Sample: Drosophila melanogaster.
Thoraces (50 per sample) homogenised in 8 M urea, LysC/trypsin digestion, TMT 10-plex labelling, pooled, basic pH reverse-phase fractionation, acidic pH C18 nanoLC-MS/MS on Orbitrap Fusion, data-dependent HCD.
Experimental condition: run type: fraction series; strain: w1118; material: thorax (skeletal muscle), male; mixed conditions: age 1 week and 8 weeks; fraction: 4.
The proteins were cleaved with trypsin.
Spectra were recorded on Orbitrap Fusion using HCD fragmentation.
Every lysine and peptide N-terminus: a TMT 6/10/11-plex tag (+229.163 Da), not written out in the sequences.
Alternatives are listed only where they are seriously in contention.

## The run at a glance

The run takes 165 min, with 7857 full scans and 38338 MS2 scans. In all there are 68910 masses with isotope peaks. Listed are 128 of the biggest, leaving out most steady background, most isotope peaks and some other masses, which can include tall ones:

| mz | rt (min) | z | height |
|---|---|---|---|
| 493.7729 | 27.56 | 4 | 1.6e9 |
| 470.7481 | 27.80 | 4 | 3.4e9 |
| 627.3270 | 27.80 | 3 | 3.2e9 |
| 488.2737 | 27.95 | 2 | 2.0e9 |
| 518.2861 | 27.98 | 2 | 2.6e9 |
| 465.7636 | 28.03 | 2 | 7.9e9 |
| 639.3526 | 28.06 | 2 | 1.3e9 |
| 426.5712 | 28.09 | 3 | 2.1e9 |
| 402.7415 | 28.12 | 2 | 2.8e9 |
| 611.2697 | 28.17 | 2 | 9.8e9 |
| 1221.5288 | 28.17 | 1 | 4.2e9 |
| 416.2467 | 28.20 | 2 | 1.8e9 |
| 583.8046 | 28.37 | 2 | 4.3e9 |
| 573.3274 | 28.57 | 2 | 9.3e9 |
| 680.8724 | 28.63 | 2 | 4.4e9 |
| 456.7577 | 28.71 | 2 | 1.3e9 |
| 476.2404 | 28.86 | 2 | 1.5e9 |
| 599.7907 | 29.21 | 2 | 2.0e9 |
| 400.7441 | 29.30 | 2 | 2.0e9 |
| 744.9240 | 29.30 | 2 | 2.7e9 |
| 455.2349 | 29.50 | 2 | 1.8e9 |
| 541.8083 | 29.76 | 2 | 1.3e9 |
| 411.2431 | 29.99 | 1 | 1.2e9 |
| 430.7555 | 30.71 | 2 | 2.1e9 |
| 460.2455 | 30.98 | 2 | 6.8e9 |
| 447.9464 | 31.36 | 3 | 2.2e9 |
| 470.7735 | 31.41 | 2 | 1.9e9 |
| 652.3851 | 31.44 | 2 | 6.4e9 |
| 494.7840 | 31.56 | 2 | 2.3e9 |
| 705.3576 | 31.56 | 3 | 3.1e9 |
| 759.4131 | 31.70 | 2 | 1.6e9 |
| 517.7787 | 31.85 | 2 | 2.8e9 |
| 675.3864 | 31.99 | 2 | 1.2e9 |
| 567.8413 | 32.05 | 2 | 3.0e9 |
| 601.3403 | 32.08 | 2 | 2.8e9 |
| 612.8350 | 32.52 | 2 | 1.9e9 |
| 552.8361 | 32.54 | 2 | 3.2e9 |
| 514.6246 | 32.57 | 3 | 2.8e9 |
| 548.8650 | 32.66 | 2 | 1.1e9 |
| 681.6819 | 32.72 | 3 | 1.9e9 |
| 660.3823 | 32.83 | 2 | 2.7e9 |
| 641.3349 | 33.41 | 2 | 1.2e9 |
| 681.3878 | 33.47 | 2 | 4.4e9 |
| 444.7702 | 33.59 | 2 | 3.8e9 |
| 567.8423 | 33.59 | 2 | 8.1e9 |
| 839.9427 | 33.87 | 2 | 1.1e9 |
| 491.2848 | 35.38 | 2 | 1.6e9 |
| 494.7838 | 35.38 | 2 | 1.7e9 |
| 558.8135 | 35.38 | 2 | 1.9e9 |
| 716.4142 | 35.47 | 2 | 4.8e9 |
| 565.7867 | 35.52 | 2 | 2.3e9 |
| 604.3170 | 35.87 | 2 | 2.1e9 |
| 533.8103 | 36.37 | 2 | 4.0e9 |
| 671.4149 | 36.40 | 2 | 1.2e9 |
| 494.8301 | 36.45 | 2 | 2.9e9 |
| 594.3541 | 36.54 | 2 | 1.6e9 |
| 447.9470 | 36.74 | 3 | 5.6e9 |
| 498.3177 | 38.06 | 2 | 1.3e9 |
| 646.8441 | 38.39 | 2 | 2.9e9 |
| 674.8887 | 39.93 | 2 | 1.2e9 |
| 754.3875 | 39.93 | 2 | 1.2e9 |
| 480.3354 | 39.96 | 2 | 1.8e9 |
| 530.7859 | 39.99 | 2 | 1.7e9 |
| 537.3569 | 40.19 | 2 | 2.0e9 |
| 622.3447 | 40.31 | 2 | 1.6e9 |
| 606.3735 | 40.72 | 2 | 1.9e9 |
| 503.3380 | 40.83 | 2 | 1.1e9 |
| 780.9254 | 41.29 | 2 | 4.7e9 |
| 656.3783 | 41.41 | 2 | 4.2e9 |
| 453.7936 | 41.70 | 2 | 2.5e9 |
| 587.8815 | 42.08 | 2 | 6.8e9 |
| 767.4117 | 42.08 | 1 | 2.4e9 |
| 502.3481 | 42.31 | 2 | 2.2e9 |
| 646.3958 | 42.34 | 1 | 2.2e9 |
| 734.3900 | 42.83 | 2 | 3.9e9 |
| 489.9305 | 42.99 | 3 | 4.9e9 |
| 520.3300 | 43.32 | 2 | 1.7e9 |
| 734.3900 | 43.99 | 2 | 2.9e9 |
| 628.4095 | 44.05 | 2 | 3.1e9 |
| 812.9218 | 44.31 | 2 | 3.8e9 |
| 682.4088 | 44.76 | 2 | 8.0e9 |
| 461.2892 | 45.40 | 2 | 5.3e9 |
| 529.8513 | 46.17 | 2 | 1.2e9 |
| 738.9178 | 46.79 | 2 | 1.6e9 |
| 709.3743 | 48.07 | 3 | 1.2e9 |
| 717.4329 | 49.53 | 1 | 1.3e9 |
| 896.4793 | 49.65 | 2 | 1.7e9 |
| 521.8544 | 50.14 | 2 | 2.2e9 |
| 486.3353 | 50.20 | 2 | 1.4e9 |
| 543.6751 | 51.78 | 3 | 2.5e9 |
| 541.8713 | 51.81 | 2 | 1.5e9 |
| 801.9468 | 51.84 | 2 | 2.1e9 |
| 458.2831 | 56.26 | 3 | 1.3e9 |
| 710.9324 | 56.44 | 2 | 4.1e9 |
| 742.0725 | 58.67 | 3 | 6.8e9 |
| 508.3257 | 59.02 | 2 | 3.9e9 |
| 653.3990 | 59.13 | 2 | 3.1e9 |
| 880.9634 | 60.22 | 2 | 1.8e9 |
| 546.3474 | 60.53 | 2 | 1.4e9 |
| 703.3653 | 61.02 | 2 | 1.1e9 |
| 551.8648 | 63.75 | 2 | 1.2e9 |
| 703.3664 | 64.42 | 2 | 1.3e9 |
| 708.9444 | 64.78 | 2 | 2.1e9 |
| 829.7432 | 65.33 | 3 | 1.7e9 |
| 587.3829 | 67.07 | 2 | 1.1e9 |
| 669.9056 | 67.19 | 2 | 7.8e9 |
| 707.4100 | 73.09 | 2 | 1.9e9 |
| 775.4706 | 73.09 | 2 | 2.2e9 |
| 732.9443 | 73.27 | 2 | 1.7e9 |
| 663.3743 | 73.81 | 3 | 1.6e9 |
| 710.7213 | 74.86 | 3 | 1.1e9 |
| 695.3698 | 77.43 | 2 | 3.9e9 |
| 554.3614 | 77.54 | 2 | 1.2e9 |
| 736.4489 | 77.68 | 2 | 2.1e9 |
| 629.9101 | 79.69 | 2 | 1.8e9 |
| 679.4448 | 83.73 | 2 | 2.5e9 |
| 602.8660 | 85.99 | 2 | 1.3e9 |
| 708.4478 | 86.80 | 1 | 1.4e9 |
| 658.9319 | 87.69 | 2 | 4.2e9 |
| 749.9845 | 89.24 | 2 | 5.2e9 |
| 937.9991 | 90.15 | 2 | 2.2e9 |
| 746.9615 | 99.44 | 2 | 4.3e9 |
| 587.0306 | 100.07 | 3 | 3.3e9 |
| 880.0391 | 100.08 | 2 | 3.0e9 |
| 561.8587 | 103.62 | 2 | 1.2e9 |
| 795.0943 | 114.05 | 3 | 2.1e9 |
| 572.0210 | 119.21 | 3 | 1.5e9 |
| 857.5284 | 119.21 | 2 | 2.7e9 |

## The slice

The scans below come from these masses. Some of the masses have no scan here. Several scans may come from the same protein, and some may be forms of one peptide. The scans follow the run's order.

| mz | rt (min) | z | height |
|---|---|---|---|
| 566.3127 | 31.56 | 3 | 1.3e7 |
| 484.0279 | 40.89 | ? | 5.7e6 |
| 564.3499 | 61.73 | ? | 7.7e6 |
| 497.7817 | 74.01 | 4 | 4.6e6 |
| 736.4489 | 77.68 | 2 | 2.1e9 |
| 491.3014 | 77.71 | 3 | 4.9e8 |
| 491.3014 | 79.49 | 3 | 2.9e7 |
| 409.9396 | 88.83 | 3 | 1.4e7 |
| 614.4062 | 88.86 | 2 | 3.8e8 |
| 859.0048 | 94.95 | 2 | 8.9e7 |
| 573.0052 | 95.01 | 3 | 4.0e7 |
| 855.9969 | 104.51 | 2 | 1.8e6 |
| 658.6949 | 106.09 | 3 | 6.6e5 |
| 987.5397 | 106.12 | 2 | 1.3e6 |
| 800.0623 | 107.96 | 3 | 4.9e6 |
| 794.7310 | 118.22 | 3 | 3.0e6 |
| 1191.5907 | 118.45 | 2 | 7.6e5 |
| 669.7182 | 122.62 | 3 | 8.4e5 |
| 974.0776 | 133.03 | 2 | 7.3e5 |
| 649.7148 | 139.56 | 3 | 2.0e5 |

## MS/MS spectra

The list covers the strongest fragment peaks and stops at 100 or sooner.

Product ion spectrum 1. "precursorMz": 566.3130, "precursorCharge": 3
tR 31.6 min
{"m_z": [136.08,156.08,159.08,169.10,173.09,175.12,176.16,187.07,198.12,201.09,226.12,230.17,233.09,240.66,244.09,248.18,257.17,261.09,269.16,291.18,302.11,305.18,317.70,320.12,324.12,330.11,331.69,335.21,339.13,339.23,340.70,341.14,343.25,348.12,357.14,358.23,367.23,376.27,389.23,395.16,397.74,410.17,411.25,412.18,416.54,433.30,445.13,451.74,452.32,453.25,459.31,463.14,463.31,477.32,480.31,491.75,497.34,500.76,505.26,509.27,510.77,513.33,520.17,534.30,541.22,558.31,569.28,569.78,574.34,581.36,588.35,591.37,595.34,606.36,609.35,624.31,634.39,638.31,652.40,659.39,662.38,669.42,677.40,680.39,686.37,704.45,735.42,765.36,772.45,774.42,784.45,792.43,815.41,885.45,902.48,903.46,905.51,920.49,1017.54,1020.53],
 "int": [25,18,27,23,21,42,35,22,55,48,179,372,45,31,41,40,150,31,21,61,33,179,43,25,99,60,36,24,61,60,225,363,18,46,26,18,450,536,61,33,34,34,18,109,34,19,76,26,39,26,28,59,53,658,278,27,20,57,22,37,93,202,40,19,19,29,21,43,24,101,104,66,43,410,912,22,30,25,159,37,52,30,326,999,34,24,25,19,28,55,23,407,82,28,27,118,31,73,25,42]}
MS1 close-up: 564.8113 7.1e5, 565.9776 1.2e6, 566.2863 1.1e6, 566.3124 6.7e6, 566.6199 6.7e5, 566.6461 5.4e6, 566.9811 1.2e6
Peak assignments:
y1 +K	376.27
y2 +T	477.32
y3 +E	606.36
y4 +A	677.40
y5 +D	792.43
y6 +Q	920.49
y7 +P	1017.54
y7++	509.27
b1 +H	367.23
b2 +L	480.31
b2++	240.66
b3 +E	609.35
b3++	305.18
b4 +A	680.39
b4++	340.70
b5++ +P	389.23
b6 +Q	905.51
b6++	453.25
b7 +D	1020.53
b7++	510.77
y2-H2O	459.31
y3-H2O	588.35
y4-H2O	659.39
y5-H2O	774.42
y6-H2O	902.48
y6-NH3	903.46
y6-H2O++	451.74
y7-NH3++	500.76
b4-H2O	662.38
b4-H2O++	331.69
a1	339.23
a2	452.32
a3	581.36
a4	652.40
internal DA-CO	159.08
internal AP	169.10
internal EA-CO	173.09
internal DA	187.07
internal PQ-CO	198.12
internal EA	201.09
internal PQ	226.12
internal QD	244.09
internal PQD	341.14
internal APQD	412.18
internal PQDAE	541.22
tag ion	230.17
Shortlist:
- HLEAPQDAETK [0.99]
Protein: Inositol oxygenase (Miox, Q9VTU9)

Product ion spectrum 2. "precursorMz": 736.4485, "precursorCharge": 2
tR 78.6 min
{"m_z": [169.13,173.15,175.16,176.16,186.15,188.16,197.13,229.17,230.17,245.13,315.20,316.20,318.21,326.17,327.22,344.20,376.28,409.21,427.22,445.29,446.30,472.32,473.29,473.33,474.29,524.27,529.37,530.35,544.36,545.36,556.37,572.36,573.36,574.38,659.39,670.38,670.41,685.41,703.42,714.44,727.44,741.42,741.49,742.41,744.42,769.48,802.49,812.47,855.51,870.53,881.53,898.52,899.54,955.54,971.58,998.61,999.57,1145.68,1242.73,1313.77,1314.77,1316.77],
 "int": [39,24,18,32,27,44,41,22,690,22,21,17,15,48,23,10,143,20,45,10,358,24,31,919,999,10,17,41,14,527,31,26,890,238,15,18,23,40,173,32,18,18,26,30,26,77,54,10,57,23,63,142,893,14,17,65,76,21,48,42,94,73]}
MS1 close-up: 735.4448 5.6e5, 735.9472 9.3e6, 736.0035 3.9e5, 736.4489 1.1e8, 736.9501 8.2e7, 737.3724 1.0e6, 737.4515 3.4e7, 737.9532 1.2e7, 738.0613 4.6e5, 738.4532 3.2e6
Peak assignments:
y1 +K	376.28
y2 +P	473.33
y3 +T	574.38
y4 +E	703.42
y5 +V	802.49
y6 +P	899.54
y7 +V	998.61
y8 +F	1145.68
b1 +P	327.22
b2 +F	474.29
b3 +V	573.36
b4 +P	670.41
b5 +V	769.48
b6 +E	898.52
b7 +T	999.57
y3-H2O	556.37
y4-H2O	685.41
y6-H2O	881.53
a2	446.30
a3	545.36
a5	741.49
a6	870.53
a7	971.58
precursor-H2O++	727.44
internal VP-CO	169.13
internal VP	197.13
internal PVE	326.17
internal FVP	344.20
internal PVET	427.22
internal PVETP	524.27
tag ion	230.17
Shortlist:
- PFVPVETPK [0.99]
Protein: Muscle LIM protein 60A (Mlp60A, B7YZP9)

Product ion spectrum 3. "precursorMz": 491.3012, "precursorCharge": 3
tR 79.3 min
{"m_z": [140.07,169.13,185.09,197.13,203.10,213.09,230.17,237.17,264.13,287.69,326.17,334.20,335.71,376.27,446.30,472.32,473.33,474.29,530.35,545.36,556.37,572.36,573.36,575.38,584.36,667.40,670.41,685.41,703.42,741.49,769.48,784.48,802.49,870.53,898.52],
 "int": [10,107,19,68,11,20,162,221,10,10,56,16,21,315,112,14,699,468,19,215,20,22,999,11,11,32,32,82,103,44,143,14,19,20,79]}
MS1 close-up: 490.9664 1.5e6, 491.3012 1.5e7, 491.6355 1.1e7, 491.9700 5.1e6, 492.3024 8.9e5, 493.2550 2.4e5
Same neutral mass as scan 2, in a different charge state. The peaks in common include scan 2's b3, b4, b5, b6, y1, y2, y4 and y5.
Peak assignments:
y1 +K	376.27
y2 +P	473.33
y2++	237.17
y3++ +T	287.69
y4 +E	703.42
y5 +V	802.49
b2 +PF	474.29
b3 +V	573.36
b4 +P	670.41
b5 +V	769.48
b6 +E	898.52
y3-H2O	556.37
y4-H2O	685.41
y5-H2O	784.48
a2	446.30
a3	545.36
a5	741.49
a6	870.53
internal VP-CO	169.13
internal VP	197.13
internal PVE	326.17
tag ion	230.17
Shortlist:
- PFVPVETPK [0.99]
Protein: Muscle LIM protein 60A (Mlp60A, B7YZP9)

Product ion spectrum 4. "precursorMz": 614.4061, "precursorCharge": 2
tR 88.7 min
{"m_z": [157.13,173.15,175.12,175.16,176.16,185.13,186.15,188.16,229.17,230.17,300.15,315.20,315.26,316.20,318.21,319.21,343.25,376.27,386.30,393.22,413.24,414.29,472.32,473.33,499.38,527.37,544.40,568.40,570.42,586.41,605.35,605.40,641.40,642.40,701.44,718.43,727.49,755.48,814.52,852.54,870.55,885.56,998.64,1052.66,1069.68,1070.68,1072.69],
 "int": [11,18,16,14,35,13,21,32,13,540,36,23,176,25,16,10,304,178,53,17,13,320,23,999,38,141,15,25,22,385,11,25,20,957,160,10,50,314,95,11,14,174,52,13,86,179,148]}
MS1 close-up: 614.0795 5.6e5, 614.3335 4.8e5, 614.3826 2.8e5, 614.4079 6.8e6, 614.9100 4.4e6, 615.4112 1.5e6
Peak assignments:
y1 +K	376.27
y2 +P	473.33
y3 +I	586.41
y4 +D	701.44
y5 +I	814.52
y6 +A	885.56
b1 +L	343.25
b2 +A	414.29
b3 +I	527.37
b4 +D	642.40
b5 +I	755.48
b6 +P	852.54
y3-H2O	568.40
a1	315.26
a2	386.30
a3	499.38
a5	727.49
precursor-H2O++	605.40
internal AI-CO	157.13
internal AI	185.13
internal AID	300.15
internal AIDI	413.24
tag ion	230.17
Shortlist:
- LAIDIPK [0.80]
- LALDLPK [0.20]
These differ only by I and L, which have the same mass.
Protein: Pyridoxal kinase (CG4446, Q6NP32)

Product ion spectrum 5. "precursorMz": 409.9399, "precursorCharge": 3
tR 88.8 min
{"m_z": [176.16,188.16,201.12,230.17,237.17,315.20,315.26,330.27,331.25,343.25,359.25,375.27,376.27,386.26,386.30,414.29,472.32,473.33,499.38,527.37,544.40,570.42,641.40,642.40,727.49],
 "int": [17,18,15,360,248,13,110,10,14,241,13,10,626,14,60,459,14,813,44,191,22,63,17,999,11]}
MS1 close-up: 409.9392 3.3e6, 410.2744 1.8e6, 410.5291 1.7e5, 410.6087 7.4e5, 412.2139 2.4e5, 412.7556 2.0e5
Peak assignments:
y1 +K	376.27
y2 +P	473.33
y2++	237.17
b1 +L	343.25
b2 +A	414.29
b3 +I	527.37
b4 +D	642.40
y1-NH3	359.25
a1	315.26
a2	386.30
a3	499.38
tag ion	230.17
Shortlist:
- LAIDIPK [0.80]
- LALDLPK [0.20]
These differ only by I and L, which have the same mass.
Protein: Pyridoxal kinase (CG4446, Q6NP32)

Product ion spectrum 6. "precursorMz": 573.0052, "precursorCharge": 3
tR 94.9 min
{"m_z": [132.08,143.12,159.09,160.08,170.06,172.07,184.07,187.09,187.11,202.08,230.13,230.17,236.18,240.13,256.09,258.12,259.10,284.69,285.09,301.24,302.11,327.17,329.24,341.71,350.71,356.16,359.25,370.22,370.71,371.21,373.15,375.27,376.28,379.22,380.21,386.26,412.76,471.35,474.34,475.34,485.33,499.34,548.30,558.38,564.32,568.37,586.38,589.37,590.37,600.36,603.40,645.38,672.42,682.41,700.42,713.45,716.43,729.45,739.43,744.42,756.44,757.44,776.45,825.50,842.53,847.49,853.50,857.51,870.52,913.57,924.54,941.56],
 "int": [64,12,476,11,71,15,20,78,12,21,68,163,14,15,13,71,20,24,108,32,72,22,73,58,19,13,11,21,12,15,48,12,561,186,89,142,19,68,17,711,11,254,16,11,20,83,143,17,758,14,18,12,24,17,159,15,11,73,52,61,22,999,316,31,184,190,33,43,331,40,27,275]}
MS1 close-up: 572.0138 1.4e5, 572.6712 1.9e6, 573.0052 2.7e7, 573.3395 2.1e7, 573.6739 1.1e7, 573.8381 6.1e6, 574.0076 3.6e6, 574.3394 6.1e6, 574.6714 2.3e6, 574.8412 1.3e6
Peak assignments:
y1 +K	376.28
y2 +V	475.34
y3 +D	590.37
y4 +W	776.45
y5 +A	847.49
b1 +V	329.24
b2 +G	386.26
b3 +I	499.34
b4 +S	586.38
b5 +N	700.42
b6 +G	757.44
b7 +L	870.52
b8 +A	941.56
y1-NH3	359.25
y4-NH3++	380.21
b4-H2O	568.37
b5-H2O	682.41
b6-H2O	739.43
b7-NH3	853.50
b8-NH3	924.54
a1	301.24
a3	471.35
a4	558.38
a5	672.42
a6	729.45
a7	842.53
a8	913.57
internal NG	172.07
internal SN-H2O	184.07
internal SN	202.08
internal AW-CO	230.13
internal AW	258.12
internal SNG	259.10
internal WD	302.11
internal LAW	371.21
internal AWD	373.15
Imm-W	159.09
tag ion	230.17
Shortlist:
- VGISNGLAWDVK [0.99]
Protein: Regucalcin (smp-30, H8F4T3)

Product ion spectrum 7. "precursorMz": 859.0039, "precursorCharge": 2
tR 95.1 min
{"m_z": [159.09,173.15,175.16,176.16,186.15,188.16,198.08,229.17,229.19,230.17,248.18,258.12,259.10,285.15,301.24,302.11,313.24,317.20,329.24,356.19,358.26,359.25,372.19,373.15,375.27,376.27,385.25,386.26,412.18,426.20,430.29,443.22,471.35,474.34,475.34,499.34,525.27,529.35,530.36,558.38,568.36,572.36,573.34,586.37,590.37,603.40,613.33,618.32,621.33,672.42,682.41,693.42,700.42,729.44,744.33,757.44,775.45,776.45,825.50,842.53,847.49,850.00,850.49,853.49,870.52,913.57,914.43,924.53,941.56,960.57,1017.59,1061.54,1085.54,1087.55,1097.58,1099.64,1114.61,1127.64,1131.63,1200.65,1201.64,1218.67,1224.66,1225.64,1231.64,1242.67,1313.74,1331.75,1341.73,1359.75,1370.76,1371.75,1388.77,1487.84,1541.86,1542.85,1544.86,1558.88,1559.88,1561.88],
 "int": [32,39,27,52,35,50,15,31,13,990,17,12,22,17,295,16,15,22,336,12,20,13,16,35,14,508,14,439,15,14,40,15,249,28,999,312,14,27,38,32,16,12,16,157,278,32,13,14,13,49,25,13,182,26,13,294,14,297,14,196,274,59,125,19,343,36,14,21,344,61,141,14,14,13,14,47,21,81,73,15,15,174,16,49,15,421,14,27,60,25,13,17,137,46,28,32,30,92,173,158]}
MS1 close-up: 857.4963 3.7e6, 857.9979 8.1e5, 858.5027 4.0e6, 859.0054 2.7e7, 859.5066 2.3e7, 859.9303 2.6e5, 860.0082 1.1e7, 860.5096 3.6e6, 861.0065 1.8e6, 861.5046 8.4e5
Same neutral mass as scan 6, in a different charge state and at about the same time. Recurring here: scan 6's b6, b7, b8, y1, y2, y3, y4 and y5.
Peak assignments:
y1 +K	376.27
y2 +V	475.34
y3 +D	590.37
y4 +W	776.45
y5 +A	847.49
y6 +L	960.57
y7 +G	1017.59
y8 +N	1131.63
y9 +S	1218.67
y10 +I	1331.75
y11 +G	1388.77
b1 +V	329.24
b2 +G	386.26
b3 +I	499.34
b4 +S	586.37
b5 +N	700.42
b6 +G	757.44
b7 +L	870.52
b8 +A	941.56
b9 +W	1127.64
b10 +D	1242.67
b11 +V	1341.73
y1-NH3	359.25
y3-H2O	572.36
y3-NH3	573.34
y8-NH3	1114.61
y9-H2O	1200.65
y9-NH3	1201.64
y10-H2O	1313.74
y11-H2O	1370.76
y11-NH3	1371.75
b4-H2O	568.36
b5-H2O	682.41
b7-NH3	853.49
b8-NH3	924.53
b10-H2O	1224.66
b10-NH3	1225.64
a1	301.24
a2	358.26
a3	471.35
a4	558.38
a5	672.42
a6	729.44
a7	842.53
a8	913.57
a9	1099.64
precursor-H2O++	850.00
precursor-NH3++	850.49
internal AW	258.12
internal SNG	259.10
internal NGL	285.15
internal WD	302.11
internal NGLA	356.19
internal GISN	372.19
internal AWD	373.15
Imm-W	159.09
tag ion	230.17
Shortlist:
- VGISNGLAWDVK [0.99]
Protein: Regucalcin (smp-30, H8F4T3)

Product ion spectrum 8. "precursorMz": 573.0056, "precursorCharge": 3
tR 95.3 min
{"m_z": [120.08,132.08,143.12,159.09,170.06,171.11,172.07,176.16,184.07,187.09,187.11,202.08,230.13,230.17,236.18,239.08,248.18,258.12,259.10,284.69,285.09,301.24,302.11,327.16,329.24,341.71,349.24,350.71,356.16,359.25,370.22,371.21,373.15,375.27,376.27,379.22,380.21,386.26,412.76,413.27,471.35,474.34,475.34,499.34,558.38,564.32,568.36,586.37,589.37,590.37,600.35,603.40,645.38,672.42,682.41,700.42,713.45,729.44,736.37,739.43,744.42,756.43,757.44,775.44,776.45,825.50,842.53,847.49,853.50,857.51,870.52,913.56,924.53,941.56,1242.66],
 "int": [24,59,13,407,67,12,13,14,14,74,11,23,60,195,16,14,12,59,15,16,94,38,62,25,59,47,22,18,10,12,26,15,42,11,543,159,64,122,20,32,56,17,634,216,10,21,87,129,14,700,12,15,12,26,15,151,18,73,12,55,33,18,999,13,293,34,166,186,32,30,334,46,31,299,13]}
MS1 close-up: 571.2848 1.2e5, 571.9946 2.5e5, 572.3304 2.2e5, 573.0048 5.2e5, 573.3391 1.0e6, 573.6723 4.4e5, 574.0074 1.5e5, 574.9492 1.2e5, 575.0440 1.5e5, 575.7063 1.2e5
The same precursor as scan 6 and at about the same time. Recurring here: scan 6's b6, b7, b8, y1, y2, y3, y4 and y5.
Peak assignments:
y1 +K	376.27
y2 +V	475.34
y3 +D	590.37
y4 +W	776.45
y5 +A	847.49
b1 +V	329.24
b2 +G	386.26
b3 +I	499.34
b4 +S	586.37
b5 +N	700.42
b6 +G	757.44
b7 +L	870.52
b8 +A	941.56
b10 +WD	1242.66
y1-NH3	359.25
y4-NH3++	380.21
b4-H2O	568.36
b5-H2O	682.41
b6-H2O	739.43
b7-NH3	853.50
b8-NH3	924.53
a1	301.24
a3	471.35
a4	558.38
a5	672.42
a6	729.44
a7	842.53
a8	913.56
internal GI-CO	143.12
internal GI	171.11
internal NG	172.07
internal SN-H2O	184.07
internal SN	202.08
internal AW-CO	230.13
internal AW	258.12
internal SNG	259.10
internal WD	302.11
internal LAW	371.21
internal AWD	373.15
Imm-W	159.09
tag ion	230.17
Shortlist:
- VGISNGLAWDVK [0.99]
Protein: Regucalcin (smp-30, H8F4T3)

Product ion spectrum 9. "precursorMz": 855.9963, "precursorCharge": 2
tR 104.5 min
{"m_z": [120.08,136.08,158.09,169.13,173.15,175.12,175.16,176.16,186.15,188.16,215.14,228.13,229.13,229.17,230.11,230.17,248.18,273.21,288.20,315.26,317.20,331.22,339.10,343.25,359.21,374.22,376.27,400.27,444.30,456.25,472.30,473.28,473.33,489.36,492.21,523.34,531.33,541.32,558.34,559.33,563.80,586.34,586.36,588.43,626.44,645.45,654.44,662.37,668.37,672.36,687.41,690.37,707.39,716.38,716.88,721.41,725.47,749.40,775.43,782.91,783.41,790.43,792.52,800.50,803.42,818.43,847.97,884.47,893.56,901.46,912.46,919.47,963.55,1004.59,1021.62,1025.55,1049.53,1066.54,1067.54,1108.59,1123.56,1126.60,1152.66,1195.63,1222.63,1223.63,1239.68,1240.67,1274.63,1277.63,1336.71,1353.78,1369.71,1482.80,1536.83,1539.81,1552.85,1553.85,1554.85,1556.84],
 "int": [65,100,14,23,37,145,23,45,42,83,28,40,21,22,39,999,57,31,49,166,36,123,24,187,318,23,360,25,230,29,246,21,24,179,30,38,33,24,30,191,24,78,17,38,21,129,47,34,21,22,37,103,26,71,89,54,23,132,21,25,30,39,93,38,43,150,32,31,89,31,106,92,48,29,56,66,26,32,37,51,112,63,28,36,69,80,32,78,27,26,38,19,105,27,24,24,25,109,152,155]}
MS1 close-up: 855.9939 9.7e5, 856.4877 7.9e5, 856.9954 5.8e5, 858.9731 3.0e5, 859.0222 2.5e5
Peak assignments:
y1 +K	376.27
y2 +L	489.36
y3 +V	588.43
y4 +G	645.45
y5 +F	792.52
y6 +T	893.56
y7 +Q	1021.62
y8 +M	1152.66
y9 +S	1239.68
b1 +E	359.21
b2 +L	472.30
b3 +S	559.33
b4 +M	690.37
b5 +Q	818.43
b6 +T	919.47
b7 +F	1066.54
b8 +G	1123.56
b9 +V	1222.63
y7-NH3	1004.59
y10-NH3++	668.37
b3-H2O	541.32
b4-H2O	672.36
b6-H2O	901.46
a1	331.22
a2	444.30
a3	531.33
a4	662.37
a5	790.43
Imm-F	120.08
tag ion	230.17
b7 isotope	1067.54
b9 isotope	1223.63
Shortlist:
- ELSMQTFGVLK [0.99]
Protein: Probable ATP-dependent RNA helicase pitchoune (pit, Q9VD51)
Likely interfering peptide: IENYYLTLNLAR (2+, m/z 856.48): y1 175.12, y4 473.28, b3 586.34, y5 586.36, y6 687.41, b4 749.40, y7 800.50, b5 912.46, y8 963.55, b6 1025.55, y10 1240.67, y11 1369.71

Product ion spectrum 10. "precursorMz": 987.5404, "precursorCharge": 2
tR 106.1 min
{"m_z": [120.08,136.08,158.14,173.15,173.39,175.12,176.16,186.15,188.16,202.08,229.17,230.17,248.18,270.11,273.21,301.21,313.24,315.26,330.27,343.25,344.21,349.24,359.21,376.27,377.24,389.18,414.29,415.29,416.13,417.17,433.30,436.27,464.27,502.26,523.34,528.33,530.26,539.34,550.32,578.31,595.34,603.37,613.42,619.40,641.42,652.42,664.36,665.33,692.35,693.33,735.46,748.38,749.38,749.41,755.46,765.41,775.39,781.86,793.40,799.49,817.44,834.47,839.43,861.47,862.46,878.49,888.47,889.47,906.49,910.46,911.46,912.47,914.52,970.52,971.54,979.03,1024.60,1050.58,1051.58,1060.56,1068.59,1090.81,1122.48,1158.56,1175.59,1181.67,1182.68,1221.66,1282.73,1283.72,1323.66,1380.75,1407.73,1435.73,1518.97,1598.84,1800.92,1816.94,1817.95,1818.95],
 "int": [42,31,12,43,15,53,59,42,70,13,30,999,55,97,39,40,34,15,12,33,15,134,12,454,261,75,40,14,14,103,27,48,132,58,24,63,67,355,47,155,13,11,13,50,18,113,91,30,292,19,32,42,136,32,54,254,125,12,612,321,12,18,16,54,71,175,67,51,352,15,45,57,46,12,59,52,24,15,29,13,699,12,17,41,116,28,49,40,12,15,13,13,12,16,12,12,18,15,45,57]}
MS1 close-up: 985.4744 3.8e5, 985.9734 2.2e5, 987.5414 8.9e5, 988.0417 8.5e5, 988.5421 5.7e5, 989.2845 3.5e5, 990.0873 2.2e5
Peak assignments:
y1 +K	376.27
y2 +Y	539.34
y3 +L	652.42
y4 +F	799.49
y5 +D	914.52
y6 +G	971.54
y7 +P	1068.59
y8 +I	1181.67
y9 +T	1282.73
b1 +F	377.24
b2 +S	464.27
b3 +N	578.31
b4 +N	692.35
b5 +T	793.40
b6 +I	906.49
b8 +PG	1060.56
b9 +D	1175.59
b11 +FL	1435.73
y7-H2O	1050.58
b5-H2O	775.39
b6-H2O	888.47
b6-NH3	889.47
b9-NH3	1158.56
a1	349.24
a2	436.27
a3	550.32
a4	664.36
a5	765.41
a6	878.49
a11	1407.73
precursor-NH3++	979.03
internal SN	202.08
internal PGD	270.11
internal SNNT	417.17
internal PGDFL	530.26
internal PGDFLY	693.33
Imm-F	120.08
Imm-Y	136.08
tag ion	230.17
y9 isotope	1283.72
Shortlist:
- FSNNTIPGDFLYK [0.99]
Protein: Alanine--tRNA ligase, mitochondrial (AlaRS-m, Q9VRJ1)

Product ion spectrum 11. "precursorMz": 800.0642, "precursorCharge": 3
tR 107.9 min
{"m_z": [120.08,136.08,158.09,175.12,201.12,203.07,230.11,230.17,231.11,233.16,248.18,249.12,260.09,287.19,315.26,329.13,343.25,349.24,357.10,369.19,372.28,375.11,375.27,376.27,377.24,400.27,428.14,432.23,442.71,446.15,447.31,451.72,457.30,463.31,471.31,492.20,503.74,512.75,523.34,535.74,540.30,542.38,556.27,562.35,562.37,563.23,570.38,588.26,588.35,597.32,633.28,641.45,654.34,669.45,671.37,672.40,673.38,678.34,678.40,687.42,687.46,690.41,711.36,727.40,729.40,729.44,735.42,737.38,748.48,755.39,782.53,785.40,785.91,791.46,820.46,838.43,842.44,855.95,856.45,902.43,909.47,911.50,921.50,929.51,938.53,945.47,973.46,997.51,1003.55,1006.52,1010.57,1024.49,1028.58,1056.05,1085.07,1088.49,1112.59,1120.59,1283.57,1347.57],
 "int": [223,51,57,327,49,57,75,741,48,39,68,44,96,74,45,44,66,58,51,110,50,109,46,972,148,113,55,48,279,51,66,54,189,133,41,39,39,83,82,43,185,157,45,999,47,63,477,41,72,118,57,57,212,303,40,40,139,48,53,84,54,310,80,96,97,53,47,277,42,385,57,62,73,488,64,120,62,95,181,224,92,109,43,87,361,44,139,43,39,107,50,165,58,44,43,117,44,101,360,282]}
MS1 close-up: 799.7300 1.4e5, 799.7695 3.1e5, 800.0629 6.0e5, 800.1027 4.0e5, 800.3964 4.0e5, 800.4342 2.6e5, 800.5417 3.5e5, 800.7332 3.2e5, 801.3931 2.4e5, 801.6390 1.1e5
Peak assignments:
y1 +K	376.27
y2 +W	562.35
y3 +Q	690.41
y4 +T	791.46
y5 +F	938.53
b1 +F	377.24
b2 +Y	540.30
b3 +G	597.32
b4 +G	654.34
b5 +T	755.39
b6 +M(+15.99)	902.43
b7 +A	973.46
b8 +D	1088.49
b11 +SGD	1347.57
y3-H2O	672.40
y3-NH3	673.38
y5-NH3	921.50
b5-H2O	737.38
b6-CH4SO	838.43
b7-CH4SO	909.47
b8-CH4SO	1024.49
b11-CH4SO	1283.57
a1	349.24
a5	727.40
a7	945.47
internal DS	203.07
internal TQ	230.11
internal FT-H2O	231.11
internal FT	249.12
internal DSG	260.09
internal DSGD	375.11
Imm-F	120.08
Imm-Y	136.08
tag ion	230.17
Shortlist:
- FYGGTM(+15.99)ADSGDIFTQWK [0.99]
Protein: Regucalcin (smp-30, H8F4T3)

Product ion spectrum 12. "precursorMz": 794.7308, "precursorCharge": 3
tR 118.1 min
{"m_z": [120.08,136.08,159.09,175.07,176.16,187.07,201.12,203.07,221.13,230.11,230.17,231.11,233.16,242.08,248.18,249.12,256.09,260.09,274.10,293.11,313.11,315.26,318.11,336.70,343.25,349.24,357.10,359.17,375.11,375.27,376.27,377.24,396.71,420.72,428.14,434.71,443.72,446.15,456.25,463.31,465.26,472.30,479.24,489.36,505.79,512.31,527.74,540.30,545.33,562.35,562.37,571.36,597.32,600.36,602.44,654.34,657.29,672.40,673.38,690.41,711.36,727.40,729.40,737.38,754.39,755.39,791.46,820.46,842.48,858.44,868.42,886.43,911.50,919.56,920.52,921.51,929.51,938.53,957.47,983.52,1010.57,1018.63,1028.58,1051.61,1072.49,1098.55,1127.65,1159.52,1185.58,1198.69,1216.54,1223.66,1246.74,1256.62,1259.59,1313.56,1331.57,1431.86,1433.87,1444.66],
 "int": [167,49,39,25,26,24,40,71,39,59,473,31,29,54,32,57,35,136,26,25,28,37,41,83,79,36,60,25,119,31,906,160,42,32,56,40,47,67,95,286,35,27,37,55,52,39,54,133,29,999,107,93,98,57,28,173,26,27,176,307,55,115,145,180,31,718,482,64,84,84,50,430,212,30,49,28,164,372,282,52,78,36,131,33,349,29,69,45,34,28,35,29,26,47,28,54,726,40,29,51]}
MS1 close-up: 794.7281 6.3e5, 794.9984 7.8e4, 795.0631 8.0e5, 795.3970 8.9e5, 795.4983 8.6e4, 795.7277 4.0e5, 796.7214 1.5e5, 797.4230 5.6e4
Against scan 11, this peptide measures about 16.00 Da lighter. Recurring here: that scan's b3, b4, b5, y1, y2, y3, y4 and y5. Moved by the same mass: that scan's b6 to 886.43, b7 to 957.47, b8 to 1072.49, b11 to 1331.57.
Peak assignments:
y1 +K	376.27
y2 +W	562.35
y3 +Q	690.41
y4 +T	791.46
y5 +F	938.53
y6 +I	1051.61
y8 +GD	1223.66
b1 +F	377.24
b2 +Y	540.30
b3 +G	597.32
b4 +G	654.34
b5 +T	755.39
b6 +M	886.43
b7 +A	957.47
b8 +D	1072.49
b9 +S	1159.52
b10 +G	1216.54
b11 +D	1331.57
b12 +I	1444.66
y2-NH3	545.33
y3-H2O	672.40
y3-NH3	673.38
y5-H2O	920.52
y5-NH3	921.51
b5-H2O	737.38
b6-H2O	868.42
b11-H2O	1313.56
a1	349.24
a2	512.31
a5	727.40
a6	858.44
internal DS-CO	175.07
internal AD	187.07
internal DS	203.07
internal FT-CO	221.13
internal TQ	230.11
internal FT-H2O	231.11
internal DSG-H2O	242.08
internal FT	249.12
internal ADS-H2O	256.09
internal DSG	260.09
internal ADS	274.10
internal MAD	318.11
internal DSGD	375.11
Imm-F	120.08
Imm-Y	136.08
Imm-W	159.09
tag ion	230.17
Shortlist:
- FYGGTMADSGDIFTQWK [0.99]
Protein: Regucalcin (smp-30, H8F4T3)
Likely interfering peptide: LEQELSVVASDYEEVSK (3+, m/z 795.09): y2 463.31, b2 472.30, y3 562.37, b3 600.36, b4 729.40, y5 820.46, b5 842.48, b6 929.51, y6 983.52, b7 1028.58, y7 1098.55, b8 1127.65, y8 1185.58, b9 1198.69, y9 1256.62

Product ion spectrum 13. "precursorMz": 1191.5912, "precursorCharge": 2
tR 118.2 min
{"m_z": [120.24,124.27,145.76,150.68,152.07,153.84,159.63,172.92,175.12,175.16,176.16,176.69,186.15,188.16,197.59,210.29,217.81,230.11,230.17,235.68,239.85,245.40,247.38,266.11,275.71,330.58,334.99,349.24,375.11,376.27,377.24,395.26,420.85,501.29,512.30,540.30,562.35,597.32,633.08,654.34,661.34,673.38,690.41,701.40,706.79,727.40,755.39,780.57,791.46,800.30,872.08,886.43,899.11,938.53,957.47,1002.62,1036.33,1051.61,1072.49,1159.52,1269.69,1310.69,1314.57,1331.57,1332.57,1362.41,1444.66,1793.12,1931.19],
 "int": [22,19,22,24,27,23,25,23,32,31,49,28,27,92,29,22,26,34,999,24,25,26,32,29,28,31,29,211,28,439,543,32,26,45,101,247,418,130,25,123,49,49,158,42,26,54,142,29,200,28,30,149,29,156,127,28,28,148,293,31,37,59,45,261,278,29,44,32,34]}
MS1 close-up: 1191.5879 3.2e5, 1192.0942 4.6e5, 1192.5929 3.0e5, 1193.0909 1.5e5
The same neutral mass as scan 12, in a different charge state and at about the same time. The peaks in common include that scan's b11, b12, y1, y2, y3, y4, y5 and y6.
Peak assignments:
y1 +K	376.27
y2 +W	562.35
y3 +Q	690.41
y4 +T	791.46
y5 +F	938.53
y6 +I	1051.61
y9 +SGD	1310.69
b1 +F	377.24
b2 +Y	540.30
b3 +G	597.32
b4 +G	654.34
b5 +T	755.39
b6 +M	886.43
b7 +A	957.47
b8 +D	1072.49
b9 +S	1159.52
b11 +GD	1331.57
b12 +I	1444.66
y3-NH3	673.38
a1	349.24
a2	512.30
a5	727.40
internal TQ	230.11
internal DSGD	375.11
tag ion	230.17
b11 isotope	1332.57
Shortlist:
- FYGGTMADSGDIFTQWK [0.99]
Protein: Regucalcin (smp-30, H8F4T3)

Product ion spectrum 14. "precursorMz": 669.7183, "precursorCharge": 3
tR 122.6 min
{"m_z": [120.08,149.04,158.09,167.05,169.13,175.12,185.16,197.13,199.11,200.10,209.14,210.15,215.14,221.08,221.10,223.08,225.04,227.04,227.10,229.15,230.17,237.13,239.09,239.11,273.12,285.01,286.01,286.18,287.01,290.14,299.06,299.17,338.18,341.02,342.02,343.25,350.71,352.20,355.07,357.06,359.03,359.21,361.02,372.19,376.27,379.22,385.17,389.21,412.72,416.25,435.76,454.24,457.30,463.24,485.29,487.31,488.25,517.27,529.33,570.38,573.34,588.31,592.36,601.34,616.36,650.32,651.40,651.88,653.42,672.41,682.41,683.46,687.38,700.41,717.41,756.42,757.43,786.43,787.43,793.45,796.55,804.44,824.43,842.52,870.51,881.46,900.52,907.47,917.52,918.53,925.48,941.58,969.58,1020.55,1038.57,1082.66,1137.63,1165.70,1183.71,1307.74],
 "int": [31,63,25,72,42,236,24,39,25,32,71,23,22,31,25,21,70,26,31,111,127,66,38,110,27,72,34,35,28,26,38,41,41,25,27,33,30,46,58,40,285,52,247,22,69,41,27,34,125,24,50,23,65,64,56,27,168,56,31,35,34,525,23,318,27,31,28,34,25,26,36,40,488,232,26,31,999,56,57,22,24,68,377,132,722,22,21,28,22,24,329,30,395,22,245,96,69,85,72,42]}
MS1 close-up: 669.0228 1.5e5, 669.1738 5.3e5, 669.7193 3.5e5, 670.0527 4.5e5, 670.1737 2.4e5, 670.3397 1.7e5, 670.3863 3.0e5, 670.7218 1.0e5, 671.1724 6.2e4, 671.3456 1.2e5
Peak assignments:
y1 +R	175.12
y2 +D	290.14
y3 +V	389.21
y4 +Q	517.27
y5 +A	588.31
y6 +V	687.38
y7 +H	824.43
y7++	412.72
y8 +T	925.48
y8++	463.24
y9 +L	1038.57
y10 +V	1137.63
y12 +GL	1307.74
b1 +E	359.21
b2 +E	488.25
b3 +L	601.34
b4 +V	700.41
b5 +G	757.43
b6 +L	870.51
b7 +V	969.58
b8 +L	1082.66
b9 +T	1183.71
y1-NH3	158.09
y2-NH3	273.12
y3-NH3	372.19
y8-H2O	907.47
y8-H2O++	454.24
y9-H2O	1020.55
b9-H2O	1165.70
b10-H2O++	651.88
a3	573.34
a4	672.41
a6	842.52
a7	941.58
internal LT-H2O	197.13
internal AQ	200.10
internal HV-CO	209.14
internal LT	215.14
internal TH-H2O	221.10
internal HV	237.13
internal TH	239.11
internal VAQ	299.17
internal THV	338.18
internal LTH	352.20
tag ion	230.17
Shortlist:
- EELVGLVLTHVAQVDR [0.99]
Protein: Uncharacterized protein, isoform A (dRNF34, A1Z971)

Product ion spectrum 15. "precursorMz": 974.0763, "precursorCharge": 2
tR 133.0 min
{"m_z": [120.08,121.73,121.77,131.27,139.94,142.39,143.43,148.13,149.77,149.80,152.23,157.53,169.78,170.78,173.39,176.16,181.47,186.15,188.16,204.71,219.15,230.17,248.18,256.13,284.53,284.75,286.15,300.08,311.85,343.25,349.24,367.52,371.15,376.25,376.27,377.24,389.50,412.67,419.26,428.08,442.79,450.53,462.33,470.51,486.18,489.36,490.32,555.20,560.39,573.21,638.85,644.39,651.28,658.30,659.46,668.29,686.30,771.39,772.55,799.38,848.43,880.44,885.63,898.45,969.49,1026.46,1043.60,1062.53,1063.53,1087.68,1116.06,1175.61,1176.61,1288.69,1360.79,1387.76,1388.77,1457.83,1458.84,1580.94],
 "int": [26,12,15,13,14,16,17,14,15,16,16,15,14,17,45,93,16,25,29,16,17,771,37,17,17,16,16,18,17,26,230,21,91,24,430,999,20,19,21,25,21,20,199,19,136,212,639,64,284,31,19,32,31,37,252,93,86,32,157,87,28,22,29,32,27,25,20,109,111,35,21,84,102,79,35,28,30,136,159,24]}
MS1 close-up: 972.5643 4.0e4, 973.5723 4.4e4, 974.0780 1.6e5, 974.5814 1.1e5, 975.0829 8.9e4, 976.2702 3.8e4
Peak assignments:
y1 +K	376.27
y2 +L	489.36
y3 +A	560.39
y4 +V	659.46
y5 +I	772.55
y6 +I	885.63
y8 +DS	1087.68
y11 +GTD	1360.79
y12 +P	1457.83
b1 +F	377.24
b2 +L	490.32
b4 +PG	644.39
b8	1062.53
b9 +I	1175.61
b10 +I	1288.69
b11 +V	1387.76
a1	349.24
a2	462.33
internal PGT	256.13
internal PGTD	371.15
internal PGTDD	486.18
internal PGTDDS	573.21
Imm-F	120.08
tag ion	230.17
b8 isotope	1063.53
b9 isotope	1176.61
b11 isotope	1388.77
y12 isotope	1458.84
Shortlist:
- FLPGTDDSIIVALK [0.99]
Protein: Apyrase (CG5276, A0AN66)

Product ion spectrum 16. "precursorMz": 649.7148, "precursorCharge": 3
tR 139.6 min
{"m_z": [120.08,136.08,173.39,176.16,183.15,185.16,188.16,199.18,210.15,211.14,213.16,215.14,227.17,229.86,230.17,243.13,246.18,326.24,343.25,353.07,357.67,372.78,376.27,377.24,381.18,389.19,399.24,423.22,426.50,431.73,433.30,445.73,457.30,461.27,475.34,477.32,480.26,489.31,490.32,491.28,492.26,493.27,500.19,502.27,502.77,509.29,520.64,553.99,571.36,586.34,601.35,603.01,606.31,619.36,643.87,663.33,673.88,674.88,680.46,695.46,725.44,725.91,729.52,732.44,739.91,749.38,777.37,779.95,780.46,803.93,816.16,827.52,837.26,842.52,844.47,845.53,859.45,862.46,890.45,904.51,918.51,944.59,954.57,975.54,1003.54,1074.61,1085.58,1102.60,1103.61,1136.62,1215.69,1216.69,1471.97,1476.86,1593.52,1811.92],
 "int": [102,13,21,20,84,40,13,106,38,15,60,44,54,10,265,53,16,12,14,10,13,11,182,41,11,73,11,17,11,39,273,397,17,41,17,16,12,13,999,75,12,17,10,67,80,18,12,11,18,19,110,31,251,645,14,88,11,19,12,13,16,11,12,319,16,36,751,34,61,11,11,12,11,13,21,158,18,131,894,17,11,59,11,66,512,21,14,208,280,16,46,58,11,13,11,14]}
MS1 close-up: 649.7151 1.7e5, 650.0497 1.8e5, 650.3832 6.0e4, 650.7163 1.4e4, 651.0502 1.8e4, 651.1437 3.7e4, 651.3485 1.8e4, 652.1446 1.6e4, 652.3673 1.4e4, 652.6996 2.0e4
Peak assignments:
y1 +K	376.27
y2 +G	433.30
y3 +G	490.32
y4 +E	619.36
y5 +L	732.44
y6 +L	845.53
y7 +V	944.59
b1 +F	377.24
b2 +N	491.28
b3 +D	606.31
b4 +G	663.33
b5 +N	777.37
b6 +L	890.45
b7 +L	1003.54
b8 +V	1102.60
b9 +L	1215.69
y4-H2O	601.35
y6-H2O	827.52
b8-NH3	1085.58
a5	749.38
a6	862.46
a7	975.54
a8	1074.61
internal LV-CO	185.16
internal LL-CO	199.18
internal LV	213.16
internal LE-CO	215.14
internal LL	227.17
internal LE	243.13
internal LLV	326.24
Imm-F	120.08
tag ion	230.17
b8 isotope	1103.61
b9 isotope	1216.69
Shortlist:
- FNDGNLLVLLEGGK [0.99]
Protein: Xaa-Pro dipeptidase (Dip-C, Q9VG79)

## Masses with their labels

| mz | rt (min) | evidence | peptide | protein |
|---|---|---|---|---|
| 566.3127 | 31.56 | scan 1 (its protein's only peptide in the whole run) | HLEAPQDAETK | Miox (rests on one peptide) |
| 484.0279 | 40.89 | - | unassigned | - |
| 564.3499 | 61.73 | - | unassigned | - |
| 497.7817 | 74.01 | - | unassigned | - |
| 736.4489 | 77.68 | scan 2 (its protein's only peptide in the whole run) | PFVPVETPK | Mlp60A (rests on one peptide) |
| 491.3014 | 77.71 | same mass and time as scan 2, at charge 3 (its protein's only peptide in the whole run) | PFVPVETPK | Mlp60A (rests on one peptide) |
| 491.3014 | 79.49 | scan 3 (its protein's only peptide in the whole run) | PFVPVETPK | Mlp60A (rests on one peptide) |
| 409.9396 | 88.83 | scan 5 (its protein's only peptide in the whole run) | LAIDIPK (I or L uncertain) | Pyridoxal kinase (Q6NP32) (rests on one peptide) |
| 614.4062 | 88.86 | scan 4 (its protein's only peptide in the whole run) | LAIDIPK (I or L uncertain) | Pyridoxal kinase (Q6NP32) (rests on one peptide) |
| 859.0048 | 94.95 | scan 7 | VGISNGLAWDVK | smp-30 |
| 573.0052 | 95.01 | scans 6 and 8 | VGISNGLAWDVK | smp-30 |
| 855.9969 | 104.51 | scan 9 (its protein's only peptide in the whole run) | ELSMQTFGVLK | pit (rests on one peptide) |
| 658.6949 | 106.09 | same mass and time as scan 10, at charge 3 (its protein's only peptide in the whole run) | FSNNTIPGDFLYK | AlaRS-m (rests on one peptide) |
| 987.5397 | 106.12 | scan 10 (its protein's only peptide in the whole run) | FSNNTIPGDFLYK | AlaRS-m (rests on one peptide) |
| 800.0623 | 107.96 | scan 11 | FYGGTM(+15.99)ADSGDIFTQWK | smp-30 |
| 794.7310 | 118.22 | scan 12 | FYGGTMADSGDIFTQWK | smp-30 |
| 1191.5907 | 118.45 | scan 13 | FYGGTMADSGDIFTQWK | smp-30 |
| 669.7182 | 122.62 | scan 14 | EELVGLVLTHVAQVDR | dRNF34 |
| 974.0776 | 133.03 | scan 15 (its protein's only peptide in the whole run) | FLPGTDDSIIVALK | Apyrase (A0AN66) (rests on one peptide) |
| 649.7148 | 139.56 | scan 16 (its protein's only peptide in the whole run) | FNDGNLLVLLEGGK | Dip-C (rests on one peptide) |

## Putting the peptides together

- Scans 6, 7, 8, 11, 12 and 13: 2 peptides of Regucalcin (smp-30, H8F4T3). These scans cover residues 124-140 and 159-170 of its 306 residues.